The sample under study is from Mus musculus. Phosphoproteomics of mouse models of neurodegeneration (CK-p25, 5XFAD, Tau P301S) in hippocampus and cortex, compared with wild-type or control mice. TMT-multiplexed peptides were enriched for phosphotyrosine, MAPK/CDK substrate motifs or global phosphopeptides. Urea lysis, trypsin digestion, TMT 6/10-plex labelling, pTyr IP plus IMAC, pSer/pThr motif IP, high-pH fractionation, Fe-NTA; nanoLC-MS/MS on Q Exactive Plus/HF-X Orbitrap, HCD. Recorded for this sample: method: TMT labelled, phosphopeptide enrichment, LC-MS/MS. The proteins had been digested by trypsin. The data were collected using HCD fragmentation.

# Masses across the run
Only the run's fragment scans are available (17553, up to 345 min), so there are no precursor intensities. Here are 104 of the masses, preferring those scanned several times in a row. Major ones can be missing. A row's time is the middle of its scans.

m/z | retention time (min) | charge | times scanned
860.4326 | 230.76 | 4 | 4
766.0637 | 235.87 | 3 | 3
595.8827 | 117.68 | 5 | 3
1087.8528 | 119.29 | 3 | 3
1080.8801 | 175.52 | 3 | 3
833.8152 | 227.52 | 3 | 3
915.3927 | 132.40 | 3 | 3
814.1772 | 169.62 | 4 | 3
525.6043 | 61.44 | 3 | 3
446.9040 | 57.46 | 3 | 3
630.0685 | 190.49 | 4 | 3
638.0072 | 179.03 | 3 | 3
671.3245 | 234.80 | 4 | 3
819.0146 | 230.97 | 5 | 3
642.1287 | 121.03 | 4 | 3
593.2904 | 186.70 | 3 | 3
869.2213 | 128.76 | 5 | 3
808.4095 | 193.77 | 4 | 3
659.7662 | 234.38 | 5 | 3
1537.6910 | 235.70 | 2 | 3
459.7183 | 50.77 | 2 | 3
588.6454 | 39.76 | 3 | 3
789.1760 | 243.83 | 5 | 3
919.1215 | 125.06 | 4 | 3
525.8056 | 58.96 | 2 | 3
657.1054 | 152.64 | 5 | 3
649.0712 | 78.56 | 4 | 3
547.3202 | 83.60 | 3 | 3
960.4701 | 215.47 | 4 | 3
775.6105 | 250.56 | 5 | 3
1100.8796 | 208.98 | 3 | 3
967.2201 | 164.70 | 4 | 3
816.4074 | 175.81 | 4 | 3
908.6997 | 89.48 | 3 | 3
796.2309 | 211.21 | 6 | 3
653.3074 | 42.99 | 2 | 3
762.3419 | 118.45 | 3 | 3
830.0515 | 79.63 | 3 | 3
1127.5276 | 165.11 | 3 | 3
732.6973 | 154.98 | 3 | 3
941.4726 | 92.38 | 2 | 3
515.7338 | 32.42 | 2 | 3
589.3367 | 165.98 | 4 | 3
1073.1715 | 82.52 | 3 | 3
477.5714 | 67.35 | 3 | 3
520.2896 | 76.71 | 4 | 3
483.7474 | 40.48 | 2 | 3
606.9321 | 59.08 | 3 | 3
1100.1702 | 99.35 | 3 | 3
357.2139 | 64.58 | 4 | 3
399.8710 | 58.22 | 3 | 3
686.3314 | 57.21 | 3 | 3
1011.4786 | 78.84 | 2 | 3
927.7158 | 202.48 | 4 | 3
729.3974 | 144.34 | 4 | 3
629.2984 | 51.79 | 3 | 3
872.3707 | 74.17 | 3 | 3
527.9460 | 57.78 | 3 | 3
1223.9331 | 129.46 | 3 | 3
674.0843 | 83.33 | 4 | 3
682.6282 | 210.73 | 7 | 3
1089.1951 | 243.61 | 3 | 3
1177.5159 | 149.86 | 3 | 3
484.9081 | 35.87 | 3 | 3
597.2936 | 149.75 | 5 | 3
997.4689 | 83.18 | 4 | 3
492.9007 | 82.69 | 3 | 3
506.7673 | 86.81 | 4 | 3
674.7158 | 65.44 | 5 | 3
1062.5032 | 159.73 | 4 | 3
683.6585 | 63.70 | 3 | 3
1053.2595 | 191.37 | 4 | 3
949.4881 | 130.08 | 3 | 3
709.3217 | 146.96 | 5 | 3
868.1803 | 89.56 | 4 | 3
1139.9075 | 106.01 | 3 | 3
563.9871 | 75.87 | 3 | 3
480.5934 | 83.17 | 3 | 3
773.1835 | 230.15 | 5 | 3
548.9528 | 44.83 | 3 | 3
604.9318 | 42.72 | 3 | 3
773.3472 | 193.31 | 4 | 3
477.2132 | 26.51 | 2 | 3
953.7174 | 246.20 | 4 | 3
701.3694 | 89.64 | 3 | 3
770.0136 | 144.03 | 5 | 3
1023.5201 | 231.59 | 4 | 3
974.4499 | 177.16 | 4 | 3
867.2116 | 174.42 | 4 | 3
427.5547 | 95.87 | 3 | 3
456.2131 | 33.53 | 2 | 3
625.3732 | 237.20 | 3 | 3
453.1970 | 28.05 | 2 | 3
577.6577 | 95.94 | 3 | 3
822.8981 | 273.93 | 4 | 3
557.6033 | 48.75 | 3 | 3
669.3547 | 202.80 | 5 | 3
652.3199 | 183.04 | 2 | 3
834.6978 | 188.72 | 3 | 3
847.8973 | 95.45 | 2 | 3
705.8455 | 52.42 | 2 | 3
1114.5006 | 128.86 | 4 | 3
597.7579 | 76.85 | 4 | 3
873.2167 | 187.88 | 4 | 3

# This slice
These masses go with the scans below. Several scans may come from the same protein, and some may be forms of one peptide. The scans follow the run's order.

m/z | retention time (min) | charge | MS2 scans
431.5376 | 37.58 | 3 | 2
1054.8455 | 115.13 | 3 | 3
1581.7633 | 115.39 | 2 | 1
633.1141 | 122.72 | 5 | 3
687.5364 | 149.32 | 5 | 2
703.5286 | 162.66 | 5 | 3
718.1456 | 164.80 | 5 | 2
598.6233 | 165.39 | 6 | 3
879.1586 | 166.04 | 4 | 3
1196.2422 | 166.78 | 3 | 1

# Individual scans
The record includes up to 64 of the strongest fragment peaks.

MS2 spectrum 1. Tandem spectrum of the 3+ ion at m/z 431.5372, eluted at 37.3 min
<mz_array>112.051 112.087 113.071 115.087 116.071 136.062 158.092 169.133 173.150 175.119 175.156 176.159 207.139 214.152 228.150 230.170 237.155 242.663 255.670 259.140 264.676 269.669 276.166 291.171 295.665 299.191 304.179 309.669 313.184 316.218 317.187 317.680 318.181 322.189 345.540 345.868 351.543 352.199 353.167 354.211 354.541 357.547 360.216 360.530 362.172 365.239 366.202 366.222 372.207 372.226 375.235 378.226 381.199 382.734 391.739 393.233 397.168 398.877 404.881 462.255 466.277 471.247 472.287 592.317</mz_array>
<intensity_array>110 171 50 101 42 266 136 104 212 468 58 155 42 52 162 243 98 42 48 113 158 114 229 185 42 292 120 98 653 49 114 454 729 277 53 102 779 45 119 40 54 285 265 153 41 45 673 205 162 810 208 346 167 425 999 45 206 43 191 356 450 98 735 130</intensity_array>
Interpretation: (tmt)-S(ph)SS(ph)VAPVTR
Reliability: long shot, 30%
Alternative assignments: (tmt)-S(ph)S(ph)SVAPVTR - long shot, 15%; anything else - toss-up, 55%
Same sequence; the site is what is uncertain.
Protein: Protein sidekick-2 (Sdk2, Q6V4S5), if the peptide is right
Assignments (best match): y1 at 175.119 | y2 at 276.166 | y3 at 375.235 | y4 at 472.287 | b1 at 397.168 | y1-NH3 at 158.092 | y2-NH3 at 259.140 | y6-NH3++ at 313.184 | precursor-H3PO4+++ at 398.877 | R-NH3 immonium at 112.087 | tag ion at 230.170

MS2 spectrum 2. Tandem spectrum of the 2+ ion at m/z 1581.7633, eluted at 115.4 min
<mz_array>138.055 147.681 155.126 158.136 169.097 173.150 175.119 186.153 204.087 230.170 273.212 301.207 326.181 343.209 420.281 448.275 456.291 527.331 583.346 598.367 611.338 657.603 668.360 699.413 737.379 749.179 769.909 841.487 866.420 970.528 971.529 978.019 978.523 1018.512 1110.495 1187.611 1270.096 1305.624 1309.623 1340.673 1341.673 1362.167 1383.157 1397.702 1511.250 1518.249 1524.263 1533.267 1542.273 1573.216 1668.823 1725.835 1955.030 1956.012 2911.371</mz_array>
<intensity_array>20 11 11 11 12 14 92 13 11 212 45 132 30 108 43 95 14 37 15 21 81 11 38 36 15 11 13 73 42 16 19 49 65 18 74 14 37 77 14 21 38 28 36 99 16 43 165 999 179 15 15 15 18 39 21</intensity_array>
Interpretation: (tmt)-AFYGS(ph)EEDEAK(tmt)GPGSEEAATAALPAR
Reliability: near certain, 99%
Alternative assignments: nothing close
Protein: AP-3 complex subunit beta-2 (Ap3b2, Q9JME5)
Assignments: y1 at 175.119 | y3 at 343.209 | y4 at 456.291 | y5 at 527.331 | y6 at 598.367 | y7 at 699.413 | y9 at 841.487 | y10 at 970.528 | y14 at 1340.673 | y15 at 1397.702 | y18 at 1955.030 | y18++ at 978.019 | b1 at 301.207 | b2 at 448.275 | b3 at 611.338 | b4 at 668.360 | y3-NH3 at 326.181 | b5-H3PO4 at 737.379 | b6-H3PO4 at 866.420 | b8-H3PO4 at 1110.495 | a1 at 273.212 | a2 at 420.281 | a3 at 583.346 | tag ion at 230.170 | y10 13C at 971.529 | y18++ 13C at 978.523

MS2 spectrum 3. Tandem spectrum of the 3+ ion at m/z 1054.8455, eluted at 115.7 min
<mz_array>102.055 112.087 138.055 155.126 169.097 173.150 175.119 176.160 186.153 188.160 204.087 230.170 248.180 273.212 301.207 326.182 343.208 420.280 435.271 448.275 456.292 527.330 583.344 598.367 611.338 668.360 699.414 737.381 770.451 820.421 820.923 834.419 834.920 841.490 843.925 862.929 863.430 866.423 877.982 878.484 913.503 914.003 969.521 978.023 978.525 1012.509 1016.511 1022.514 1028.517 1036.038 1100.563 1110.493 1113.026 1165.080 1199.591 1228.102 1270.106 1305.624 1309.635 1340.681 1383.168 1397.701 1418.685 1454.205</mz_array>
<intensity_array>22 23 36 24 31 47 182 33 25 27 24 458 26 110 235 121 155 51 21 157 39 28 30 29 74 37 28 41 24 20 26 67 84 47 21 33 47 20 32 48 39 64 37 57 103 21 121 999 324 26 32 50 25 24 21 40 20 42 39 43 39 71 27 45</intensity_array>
The same neutral mass as scan 2, in a different charge state and at about the same time. The peaks in common include scan 2's y4, y5, y6, y7, y9, y14, y15 and y18++.
Interpretation: (tmt)-AFYGS(ph)EEDEAK(tmt)GPGSEEAATAALPAR
Reliability: near certain, 99%
Alternative assignments: nothing close
Protein: AP-3 complex subunit beta-2 (Ap3b2, Q9JME5)
Assignments: y1 at 175.119 | y3 at 343.208 | y4 at 456.292 | y5 at 527.330 | y6 at 598.367 | y7 at 699.414 | y8 at 770.451 | y9 at 841.490 | y14 at 1340.681 | y15 at 1397.701 | y16++ at 877.982 | y17++ at 913.503 | y18++ at 978.023 | b1 at 301.207 | b2 at 448.275 | b3 at 611.338 | b4 at 668.360 | y3-NH3 at 326.182 | b5-H3PO4 at 737.381 | b6-H3PO4 at 866.423 | b8-H3PO4 at 1110.493 | b11-H3PO4++ at 834.419 | b12-H3PO4++ at 862.929 | a1 at 273.212 | a2 at 420.280 | a3 at 583.344 | E immonium at 102.055 | R-NH3 immonium at 112.087 | tag ion at 230.170 | b11-H3PO4++ 13C at 834.920 | b12-H3PO4++ 13C at 863.430 | y16++ 13C at 878.484 | y17++ 13C at 914.003 | y18++ 13C at 978.525

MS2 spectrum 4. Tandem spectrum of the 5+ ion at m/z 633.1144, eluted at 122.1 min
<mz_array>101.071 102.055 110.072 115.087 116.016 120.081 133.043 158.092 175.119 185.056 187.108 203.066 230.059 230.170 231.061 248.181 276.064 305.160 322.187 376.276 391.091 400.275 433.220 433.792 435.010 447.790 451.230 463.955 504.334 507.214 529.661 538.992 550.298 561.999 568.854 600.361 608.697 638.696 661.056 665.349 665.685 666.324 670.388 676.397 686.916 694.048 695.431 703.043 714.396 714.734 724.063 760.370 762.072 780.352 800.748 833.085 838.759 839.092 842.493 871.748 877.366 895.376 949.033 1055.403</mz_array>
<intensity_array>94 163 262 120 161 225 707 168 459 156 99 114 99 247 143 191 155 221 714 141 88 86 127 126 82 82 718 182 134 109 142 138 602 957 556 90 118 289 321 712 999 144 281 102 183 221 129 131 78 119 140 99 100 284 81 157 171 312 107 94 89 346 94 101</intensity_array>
Interpretation: (tmt)-VARPQILEPRPQS(ph)PDLC(cam)DDDVEFR
Reliability: near certain, 99%
Alternative assignments: nothing close
Protein: Septin-4 (Septin4, P28661)
Assignments: y1 at 175.119 | y2 at 322.187 | y3 at 451.230 | y4 at 550.298 | y6 at 780.352 | y7 at 895.376 | y8 at 1055.403 | b2 at 400.275 | b6++ at 447.790 | b7++ at 504.334 | b8++ at 568.854 | b10++ at 695.431 | b10+++ at 463.955 | b12+++ at 538.992 | b15+++ at 665.349 | b16+++ at 703.043 | y1-NH3 at 158.092 | y2-NH3 at 305.160 | y3-H2O at 433.220 | y7-H2O at 877.366 | b10-NH3++ at 686.916 | b13-H3PO4++ at 842.493 | DD-CO internal at 203.066 | DD internal at 231.061 | C(cam)D internal at 276.064 | C(cam)DD internal at 391.091 | Q immonium at 101.071 | E immonium at 102.055 | F immonium at 120.081 | C(cam) immonium at 133.043 | tag ion at 230.170 | b15+++ 13C at 665.685

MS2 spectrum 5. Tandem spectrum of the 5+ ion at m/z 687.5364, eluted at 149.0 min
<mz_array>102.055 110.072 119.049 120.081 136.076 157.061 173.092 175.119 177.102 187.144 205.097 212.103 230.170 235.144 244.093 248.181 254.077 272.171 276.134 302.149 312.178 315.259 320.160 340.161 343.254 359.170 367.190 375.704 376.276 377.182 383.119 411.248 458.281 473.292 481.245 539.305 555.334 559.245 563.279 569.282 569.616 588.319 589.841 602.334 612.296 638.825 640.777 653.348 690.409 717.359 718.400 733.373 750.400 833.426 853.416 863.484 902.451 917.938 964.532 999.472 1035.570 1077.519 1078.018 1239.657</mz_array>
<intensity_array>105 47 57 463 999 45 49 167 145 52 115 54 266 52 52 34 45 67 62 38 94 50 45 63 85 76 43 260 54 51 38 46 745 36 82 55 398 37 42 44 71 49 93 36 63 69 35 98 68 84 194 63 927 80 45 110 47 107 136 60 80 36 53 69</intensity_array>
Interpretation: (tmt)-LDPYDS(ph)SEDDK(tmt)EYVGFATLPNQVHR
Reliability: likely, 75%
Alternative assignments: (tmt)-LDPYDSS(ph)EDDK(tmt)EYVGFATLPNQVHR - long shot, 20%
Same sequence; the site is what is uncertain.
Protein: Septin-4 (Septin4, P28661)
Assignments (best match): y1 at 175.119 | y2 at 312.178 | y3 at 411.248 | y4 at 539.305 | y5 at 653.348 | y6 at 750.400 | y6++ at 375.704 | y7 at 863.484 | y8 at 964.532 | y9 at 1035.570 | y11 at 1239.657 | b1 at 343.254 | b2 at 458.281 | b3 at 555.334 | b4 at 718.400 | b5 at 833.426 | y6-NH3 at 733.373 | y6-NH3++ at 367.190 | b6-H3PO4 at 902.451 | b11-H3PO4++ at 853.416 | b12-H3PO4++ at 917.938 | b13-H3PO4++ at 999.472 | b15-H3PO4++ at 1077.519 | a1 at 315.259 | AT internal at 173.092 | GF-CO internal at 177.102 | GF internal at 205.097 | PN internal at 212.103 | GFA internal at 276.134 | YVG internal at 320.160 | PNQ internal at 340.161 | GFAT internal at 377.182 | DK(tmt) internal at 473.292 | DDK(tmt) internal at 588.319 | DK(tmt)E internal at 602.334 | EDDK(tmt) internal at 717.359 | E immonium at 102.055 | H immonium at 110.072 | F immonium at 120.081 | Y immonium at 136.076 | tag ion at 230.170 | b15-H3PO4++ 13C at 1078.018

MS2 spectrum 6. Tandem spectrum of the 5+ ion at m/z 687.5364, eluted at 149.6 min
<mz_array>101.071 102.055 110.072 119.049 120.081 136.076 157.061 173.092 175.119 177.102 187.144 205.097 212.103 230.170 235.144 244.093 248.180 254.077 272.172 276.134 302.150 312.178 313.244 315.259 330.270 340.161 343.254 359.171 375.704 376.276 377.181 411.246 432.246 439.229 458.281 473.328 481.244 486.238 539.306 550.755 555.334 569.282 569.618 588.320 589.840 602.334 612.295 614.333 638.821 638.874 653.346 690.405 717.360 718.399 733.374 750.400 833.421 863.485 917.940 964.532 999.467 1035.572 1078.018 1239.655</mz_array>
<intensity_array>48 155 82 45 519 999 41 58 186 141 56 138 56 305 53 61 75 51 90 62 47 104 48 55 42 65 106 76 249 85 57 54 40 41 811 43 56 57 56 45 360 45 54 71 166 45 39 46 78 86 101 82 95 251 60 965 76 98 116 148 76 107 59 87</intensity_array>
Interpretation: (tmt)-LDPYDS(ph)SEDDK(tmt)EYVGFATLPNQVHR
Reliability: toss-up, 55%
Alternative assignments: (tmt)-LDPYDSS(ph)EDDK(tmt)EYVGFATLPNQVHR - toss-up, 40%
Same sequence; the site is what is uncertain.
Protein: Septin-4 (Septin4, P28661)
Assignments (best match): y1 at 175.119 | y2 at 312.178 | y3 at 411.246 | y4 at 539.306 | y5 at 653.346 | y6 at 750.400 | y6++ at 375.704 | y7 at 863.485 | y7++ at 432.246 | y8 at 964.532 | y9 at 1035.572 | y11 at 1239.655 | b1 at 343.254 | b2 at 458.281 | b3 at 555.334 | b4 at 718.399 | b5 at 833.421 | y6-NH3 at 733.374 | b12-H3PO4++ at 917.940 | b13-H3PO4++ at 999.467 | a1 at 315.259 | a4 at 690.405 | AT internal at 173.092 | GF-CO internal at 177.102 | GF internal at 205.097 | PN internal at 212.103 | GFA internal at 276.134 | PNQ internal at 340.161 | GFAT internal at 377.181 | PNQV internal at 439.229 | DDK(tmt) internal at 588.320 | DK(tmt)E internal at 602.334 | EDDK(tmt) internal at 717.360 | Q immonium at 101.071 | E immonium at 102.055 | H immonium at 110.072 | F immonium at 120.081 | Y immonium at 136.076 | tag ion at 230.170

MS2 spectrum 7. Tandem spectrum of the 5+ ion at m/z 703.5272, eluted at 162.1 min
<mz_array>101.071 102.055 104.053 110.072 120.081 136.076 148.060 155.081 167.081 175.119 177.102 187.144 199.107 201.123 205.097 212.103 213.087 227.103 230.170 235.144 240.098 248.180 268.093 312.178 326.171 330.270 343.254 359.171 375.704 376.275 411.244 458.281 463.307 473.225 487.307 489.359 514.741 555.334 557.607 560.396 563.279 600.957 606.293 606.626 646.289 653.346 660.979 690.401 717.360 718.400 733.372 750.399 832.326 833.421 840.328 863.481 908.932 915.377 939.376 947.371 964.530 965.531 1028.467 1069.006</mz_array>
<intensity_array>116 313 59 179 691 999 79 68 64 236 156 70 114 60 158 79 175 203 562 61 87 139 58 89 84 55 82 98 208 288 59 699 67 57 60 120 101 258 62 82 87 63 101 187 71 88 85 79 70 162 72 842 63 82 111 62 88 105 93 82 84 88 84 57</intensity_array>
Interpretation: (tmt)-LDPYDS(ph)SEDDK(tmt)EY(ph)VGFATLPNQVHR
Reliability: long shot, 35%
Alternative assignments: (tmt)-LDPYDS(ph)S(ph)EDDK(tmt)EYVGFATLPNQVHR - long shot, 30%; (tmt)-LDPYDSS(ph)EDDK(tmt)EY(ph)VGFATLPNQVHR - long shot, 30%
Same sequence; the site is what is uncertain.
Protein: Septin-4 (Septin4, P28661)
Assignments (best match): y1 at 175.119 | y2 at 312.178 | y3 at 411.244 | y5 at 653.346 | y6 at 750.399 | y6++ at 375.704 | y7 at 863.481 | y8 at 964.530 | b1 at 343.254 | b2 at 458.281 | b3 at 555.334 | b4 at 718.400 | b5 at 833.421 | y6-NH3 at 733.372 | a4 at 690.401 | GF-CO internal at 177.102 | GF internal at 205.097 | PN internal at 212.103 | DP internal at 213.087 | K(tmt)E internal at 487.307 | EDDK(tmt) internal at 717.360 | Q immonium at 101.071 | E immonium at 102.055 | H immonium at 110.072 | F immonium at 120.081 | Y immonium at 136.076 | tag ion at 230.170 | y8 13C at 965.531

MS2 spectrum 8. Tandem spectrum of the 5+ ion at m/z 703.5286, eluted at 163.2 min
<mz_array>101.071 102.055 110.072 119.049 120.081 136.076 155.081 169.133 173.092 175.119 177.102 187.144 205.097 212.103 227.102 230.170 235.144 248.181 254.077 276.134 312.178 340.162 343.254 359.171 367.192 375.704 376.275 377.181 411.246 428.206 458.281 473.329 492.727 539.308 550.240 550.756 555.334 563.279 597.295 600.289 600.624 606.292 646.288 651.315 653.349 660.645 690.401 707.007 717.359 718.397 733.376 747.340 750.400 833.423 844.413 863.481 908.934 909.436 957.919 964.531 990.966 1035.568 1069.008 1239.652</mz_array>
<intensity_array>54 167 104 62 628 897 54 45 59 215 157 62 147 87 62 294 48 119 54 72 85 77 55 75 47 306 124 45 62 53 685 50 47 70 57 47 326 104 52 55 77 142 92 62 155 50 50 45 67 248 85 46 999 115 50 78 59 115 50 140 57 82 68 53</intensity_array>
Interpretation: (tmt)-LDPYDS(ph)S(ph)EDDK(tmt)EYVGFATLPNQVHR
Reliability: likely, 65%
Alternative assignments: (tmt)-LDPYDS(ph)SEDDK(tmt)EY(ph)VGFATLPNQVHR - long shot, 15%; (tmt)-LDPYDSS(ph)EDDK(tmt)EY(ph)VGFATLPNQVHR - long shot, 15%
Same sequence; the site is what is uncertain.
Protein: Septin-4 (Septin4, P28661)
Assignments (best match): y1 at 175.119 | y2 at 312.178 | y3 at 411.246 | y4 at 539.308 | y5 at 653.349 | y6 at 750.400 | y6++ at 375.704 | y7 at 863.481 | y8 at 964.531 | y9 at 1035.568 | y11 at 1239.652 | b1 at 343.254 | b2 at 458.281 | b3 at 555.334 | b4 at 718.397 | b5 at 833.423 | y6-NH3 at 733.376 | y6-NH3++ at 367.192 | b12-H3PO4++ at 957.919 | a4 at 690.401 | AT-H2O internal at 155.081 | AT internal at 173.092 | GF-CO internal at 177.102 | GF internal at 205.097 | PN internal at 212.103 | GFA internal at 276.134 | PNQ internal at 340.162 | GFAT internal at 377.181 | EDDK(tmt) internal at 717.359 | Q immonium at 101.071 | E immonium at 102.055 | H immonium at 110.072 | F immonium at 120.081 | Y immonium at 136.076 | tag ion at 230.170

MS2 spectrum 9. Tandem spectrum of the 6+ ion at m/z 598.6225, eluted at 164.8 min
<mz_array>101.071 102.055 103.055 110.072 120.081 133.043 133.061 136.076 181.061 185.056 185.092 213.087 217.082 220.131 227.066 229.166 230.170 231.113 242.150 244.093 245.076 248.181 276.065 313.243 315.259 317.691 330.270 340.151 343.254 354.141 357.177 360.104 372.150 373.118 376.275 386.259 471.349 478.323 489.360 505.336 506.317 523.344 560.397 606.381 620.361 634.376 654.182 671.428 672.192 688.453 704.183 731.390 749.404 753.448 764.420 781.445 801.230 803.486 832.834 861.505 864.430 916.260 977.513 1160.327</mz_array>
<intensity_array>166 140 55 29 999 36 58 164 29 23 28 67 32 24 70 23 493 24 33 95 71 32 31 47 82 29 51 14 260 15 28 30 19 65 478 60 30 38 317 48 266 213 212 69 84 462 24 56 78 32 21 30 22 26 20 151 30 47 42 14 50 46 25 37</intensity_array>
Interpretation: (tmt)-IYQFPDC(cam)DS(ph)DEDEDFK(tmt)LQDQALK(tmt)
Reliability: very likely, 90%
Alternative assignments: nothing close
Protein: Septin-4 (Septin4, P28661)
Assignments: y1 at 376.275 | y2 at 489.360 | y3 at 560.397 | y4 at 688.453 | y5 at 803.486 | b1 at 343.254 | b2 at 506.317 | b3 at 634.376 | b4 at 781.445 | y2-H2O at 471.349 | y4-NH3 at 671.428 | b4-NH3 at 764.420 | a1 at 315.259 | a2 at 478.323 | a3 at 606.381 | a4 at 753.448 | PD-CO internal at 185.092 | PD internal at 213.087 | DE-CO internal at 217.082 | DE-H2O internal at 227.066 | LQ internal at 242.150 | QD internal at 244.093 | DE internal at 245.076 | DC(cam) internal at 276.065 | LQD internal at 357.177 | DED internal at 360.104 | QDQ internal at 372.150 | PDC(cam) internal at 373.118 | FK(tmt) internal at 505.336 | DFK(tmt) internal at 620.361 | EDFK(tmt) internal at 749.404 | Q immonium at 101.071 | E immonium at 102.055 | F immonium at 120.081 | C(cam) immonium at 133.043 | Y immonium at 136.076 | tag ion at 230.170

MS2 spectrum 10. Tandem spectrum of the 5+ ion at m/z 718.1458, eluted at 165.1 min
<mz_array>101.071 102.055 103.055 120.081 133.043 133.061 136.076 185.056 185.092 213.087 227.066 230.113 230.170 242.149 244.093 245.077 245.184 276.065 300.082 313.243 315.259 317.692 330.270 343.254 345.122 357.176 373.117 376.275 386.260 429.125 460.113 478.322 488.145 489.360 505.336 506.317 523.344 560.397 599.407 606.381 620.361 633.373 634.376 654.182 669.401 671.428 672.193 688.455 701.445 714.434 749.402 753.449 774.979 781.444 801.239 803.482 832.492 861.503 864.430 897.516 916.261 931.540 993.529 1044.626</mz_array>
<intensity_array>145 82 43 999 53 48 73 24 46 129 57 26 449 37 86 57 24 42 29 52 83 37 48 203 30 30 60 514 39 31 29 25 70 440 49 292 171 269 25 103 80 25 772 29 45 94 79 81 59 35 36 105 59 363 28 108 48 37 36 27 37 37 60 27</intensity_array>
Same neutral mass as scan 9, in a different charge state and at about the same time. Recurring here: that scan's b2, b3, b4, y1, y2, y3, y4 and y5.
Interpretation: (tmt)-IYQFPDC(cam)DS(ph)DEDEDFK(tmt)LQDQALK(tmt)
Reliability: near certain, 99%
Alternative assignments: nothing close
Protein: Septin-4 (Septin4, P28661)
Assignments: y1 at 376.275 | y2 at 489.360 | y2++ at 245.184 | y3 at 560.397 | y4 at 688.455 | y5 at 803.482 | y6 at 931.540 | y7 at 1044.626 | y8++ at 701.445 | y9++ at 774.979 | y10++ at 832.492 | b1 at 343.254 | b2 at 506.317 | b3 at 634.376 | b4 at 781.444 | b6 at 993.529 | y4-NH3 at 671.428 | a1 at 315.259 | a2 at 478.322 | a3 at 606.381 | a4 at 753.449 | PD-CO internal at 185.092 | PD internal at 213.087 | DE-H2O internal at 227.066 | LQ internal at 242.149 | QD internal at 244.093 | DE internal at 245.077 | DC(cam) internal at 276.065 | LQD internal at 357.176 | PDC(cam) internal at 373.117 | PDC(cam)D internal at 488.145 | FK(tmt) internal at 505.336 | K(tmt)LQ internal at 599.407 | DFK(tmt) internal at 620.361 | K(tmt)LQD internal at 714.434 | EDFK(tmt) internal at 749.402 | Q immonium at 101.071 | E immonium at 102.055 | F immonium at 120.081 | C(cam) immonium at 133.043 | Y immonium at 136.076 | tag ion at 230.170

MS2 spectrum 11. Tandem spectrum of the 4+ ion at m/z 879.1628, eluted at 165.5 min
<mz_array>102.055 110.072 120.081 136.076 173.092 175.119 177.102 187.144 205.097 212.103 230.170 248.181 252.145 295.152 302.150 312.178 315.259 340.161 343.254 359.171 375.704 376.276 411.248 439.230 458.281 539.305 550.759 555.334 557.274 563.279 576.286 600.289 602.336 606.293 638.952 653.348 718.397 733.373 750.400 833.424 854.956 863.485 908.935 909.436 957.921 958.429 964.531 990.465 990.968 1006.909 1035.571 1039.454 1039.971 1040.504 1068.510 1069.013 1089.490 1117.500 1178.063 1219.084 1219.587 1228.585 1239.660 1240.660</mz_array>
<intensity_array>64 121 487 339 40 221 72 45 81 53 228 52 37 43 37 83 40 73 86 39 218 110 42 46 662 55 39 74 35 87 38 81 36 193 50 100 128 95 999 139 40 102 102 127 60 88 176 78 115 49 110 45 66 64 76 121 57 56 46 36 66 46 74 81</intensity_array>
Interpretation: (tmt)-LDPYDS(ph)S(ph)EDDK(tmt)EYVGFATLPNQVHR
Reliability: very likely, 85%
Alternative assignments: (tmt)-LDPYDSS(ph)EDDK(tmt)EY(ph)VGFATLPNQVHR - long shot, 5%; (tmt)-LDPYDS(ph)SEDDK(tmt)EY(ph)VGFATLPNQVHR - long shot, 5%
Same sequence; the site is what is uncertain.
Protein: Septin-4 (Septin4, P28661)
Assignments (best match): y1 at 175.119 | y2 at 312.178 | y3 at 411.248 | y4 at 539.305 | y5 at 653.348 | y6 at 750.400 | y6++ at 375.704 | y7 at 863.485 | y8 at 964.531 | y9 at 1035.571 | y11 at 1239.660 | b1 at 343.254 | b2 at 458.281 | b3 at 555.334 | b4 at 718.397 | b5 at 833.424 | b12++ at 1006.909 | y2-NH3 at 295.152 | y6-NH3 at 733.373 | b12-H3PO4++ at 957.921 | b13-H3PO4++ at 1039.454 | b15-H3PO4++ at 1117.500 | a1 at 315.259 | AT internal at 173.092 | GF-CO internal at 177.102 | GF internal at 205.097 | PN internal at 212.103 | PNQ internal at 340.161 | PNQV internal at 439.230 | PNQVH internal at 576.286 | DK(tmt)E internal at 602.336 | E immonium at 102.055 | H immonium at 110.072 | F immonium at 120.081 | Y immonium at 136.076 | tag ion at 230.170 | b12-H3PO4++ 13C at 958.429 | y11 13C at 1240.660

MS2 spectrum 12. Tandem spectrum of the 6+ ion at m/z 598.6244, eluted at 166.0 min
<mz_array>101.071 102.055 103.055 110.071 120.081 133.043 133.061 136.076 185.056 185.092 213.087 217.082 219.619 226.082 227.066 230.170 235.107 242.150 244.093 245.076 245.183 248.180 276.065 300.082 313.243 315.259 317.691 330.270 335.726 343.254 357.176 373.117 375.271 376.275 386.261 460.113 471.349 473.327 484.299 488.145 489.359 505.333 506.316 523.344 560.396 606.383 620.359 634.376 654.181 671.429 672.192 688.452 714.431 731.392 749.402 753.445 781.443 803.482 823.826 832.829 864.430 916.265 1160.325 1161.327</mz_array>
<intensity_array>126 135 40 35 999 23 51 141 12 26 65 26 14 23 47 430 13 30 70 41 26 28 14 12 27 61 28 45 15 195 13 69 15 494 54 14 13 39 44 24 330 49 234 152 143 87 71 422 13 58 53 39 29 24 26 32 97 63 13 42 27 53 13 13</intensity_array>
The same neutral mass as scan 10, in a different charge state. Shared peaks include that scan's b3, b4, y1, y2, y2++, y3, y4 and y5.
Interpretation: (tmt)-IYQFPDC(cam)DS(ph)DEDEDFK(tmt)LQDQALK(tmt)
Reliability: very likely, 90%
Alternative assignments: nothing close
Protein: Septin-4 (Septin4, P28661)
Assignments: y1 at 376.275 | y2 at 489.359 | y2++ at 245.183 | y3 at 560.396 | y4 at 688.452 | y5 at 803.482 | b1 at 343.254 | b2 at 506.316 | b3 at 634.376 | b4 at 781.443 | y2-H2O at 471.349 | y4-NH3 at 671.429 | a1 at 315.259 | a3 at 606.383 | a4 at 753.445 | PD-CO internal at 185.092 | PD internal at 213.087 | DE-CO internal at 217.082 | DE-H2O internal at 227.066 | LQ internal at 242.150 | QD internal at 244.093 | DE internal at 245.076 | DC(cam) internal at 276.065 | LQD internal at 357.176 | PDC(cam) internal at 373.117 | PDC(cam)D internal at 488.145 | FK(tmt) internal at 505.333 | DFK(tmt) internal at 620.359 | K(tmt)LQD internal at 714.431 | EDFK(tmt) internal at 749.402 | Q immonium at 101.071 | E immonium at 102.055 | F immonium at 120.081 | C(cam) immonium at 133.043 | Y immonium at 136.076 | tag ion at 230.170

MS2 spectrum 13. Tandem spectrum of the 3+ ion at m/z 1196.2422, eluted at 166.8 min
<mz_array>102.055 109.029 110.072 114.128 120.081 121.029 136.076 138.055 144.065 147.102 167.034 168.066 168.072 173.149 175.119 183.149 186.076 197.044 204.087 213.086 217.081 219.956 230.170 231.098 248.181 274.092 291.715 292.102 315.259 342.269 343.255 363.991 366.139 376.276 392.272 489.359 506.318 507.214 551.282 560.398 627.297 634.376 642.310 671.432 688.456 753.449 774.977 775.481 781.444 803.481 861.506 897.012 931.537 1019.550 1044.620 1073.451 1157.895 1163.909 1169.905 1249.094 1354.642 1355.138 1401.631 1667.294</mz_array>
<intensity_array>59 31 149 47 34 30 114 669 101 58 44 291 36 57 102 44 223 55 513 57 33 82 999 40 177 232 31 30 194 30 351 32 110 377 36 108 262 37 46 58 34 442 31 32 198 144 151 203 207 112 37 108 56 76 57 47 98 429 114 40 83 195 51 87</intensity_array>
The same neutral mass as scan 12, in a different charge state. Shared peaks include scan 12's b2, b3, b4, y1, y2, y3, y4 and y5.
Interpretation: (tmt)-IYQFPDC(cam)DS(ph)DEDEDFK(tmt)LQDQALK(tmt)
Reliability: near certain, 99%
Alternative assignments: nothing close
Protein: Septin-4 (Septin4, P28661)
Assignments: y1 at 376.276 | y2 at 489.359 | y3 at 560.398 | y4 at 688.456 | y5 at 803.481 | y6 at 931.537 | y7 at 1044.620 | y9++ at 774.977 | y11++ at 897.012 | b1 at 343.255 | b2 at 506.318 | b3 at 634.376 | b4 at 781.444 | y4-NH3 at 671.432 | y19-H3PO4++ at 1354.642 | a1 at 315.259 | a4 at 753.449 | E immonium at 102.055 | F immonium at 120.081 | Y immonium at 136.076 | tag ion at 230.170 | y9++ 13C at 775.481 | y19-H3PO4++ 13C at 1355.138

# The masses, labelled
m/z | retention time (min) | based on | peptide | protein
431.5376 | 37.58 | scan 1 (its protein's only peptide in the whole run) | (tmt)-S(ph)SS(ph)VAPVTR (only a guess) | Sdk2, if the peptide is right (rests on one peptide)
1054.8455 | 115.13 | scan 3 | (tmt)-AFYGS(ph)EEDEAK(tmt)GPGSEEAATAALPAR | Ap3b2
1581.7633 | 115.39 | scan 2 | (tmt)-AFYGS(ph)EEDEAK(tmt)GPGSEEAATAALPAR | Ap3b2
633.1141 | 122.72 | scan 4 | (tmt)-VARPQILEPRPQS(ph)PDLC(cam)DDDVEFR | Septin4
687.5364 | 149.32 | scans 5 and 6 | (tmt)-LDPYDS(ph)SEDDK(tmt)EYVGFATLPNQVHR (site uncertain) | Septin4
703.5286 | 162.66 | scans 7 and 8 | (tmt)-LDPYDS(ph)S(ph)EDDK(tmt)EYVGFATLPNQVHR (site uncertain) | Septin4
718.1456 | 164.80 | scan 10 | (tmt)-IYQFPDC(cam)DS(ph)DEDEDFK(tmt)LQDQALK(tmt) | Septin4
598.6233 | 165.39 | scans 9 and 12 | (tmt)-IYQFPDC(cam)DS(ph)DEDEDFK(tmt)LQDQALK(tmt) | Septin4
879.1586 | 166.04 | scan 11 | (tmt)-LDPYDS(ph)S(ph)EDDK(tmt)EYVGFATLPNQVHR (site uncertain) | Septin4
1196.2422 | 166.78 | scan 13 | (tmt)-IYQFPDC(cam)DS(ph)DEDEDFK(tmt)LQDQALK(tmt) | Septin4

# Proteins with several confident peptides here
- Scans 4, 5, 6, 7, 8, 9, 10, 11, 12 and 13: 3 peptides of Septin-4 (Septin4, P28661). These scans cover residues 56-79, 112-136 and 317-339 of its 478 residues.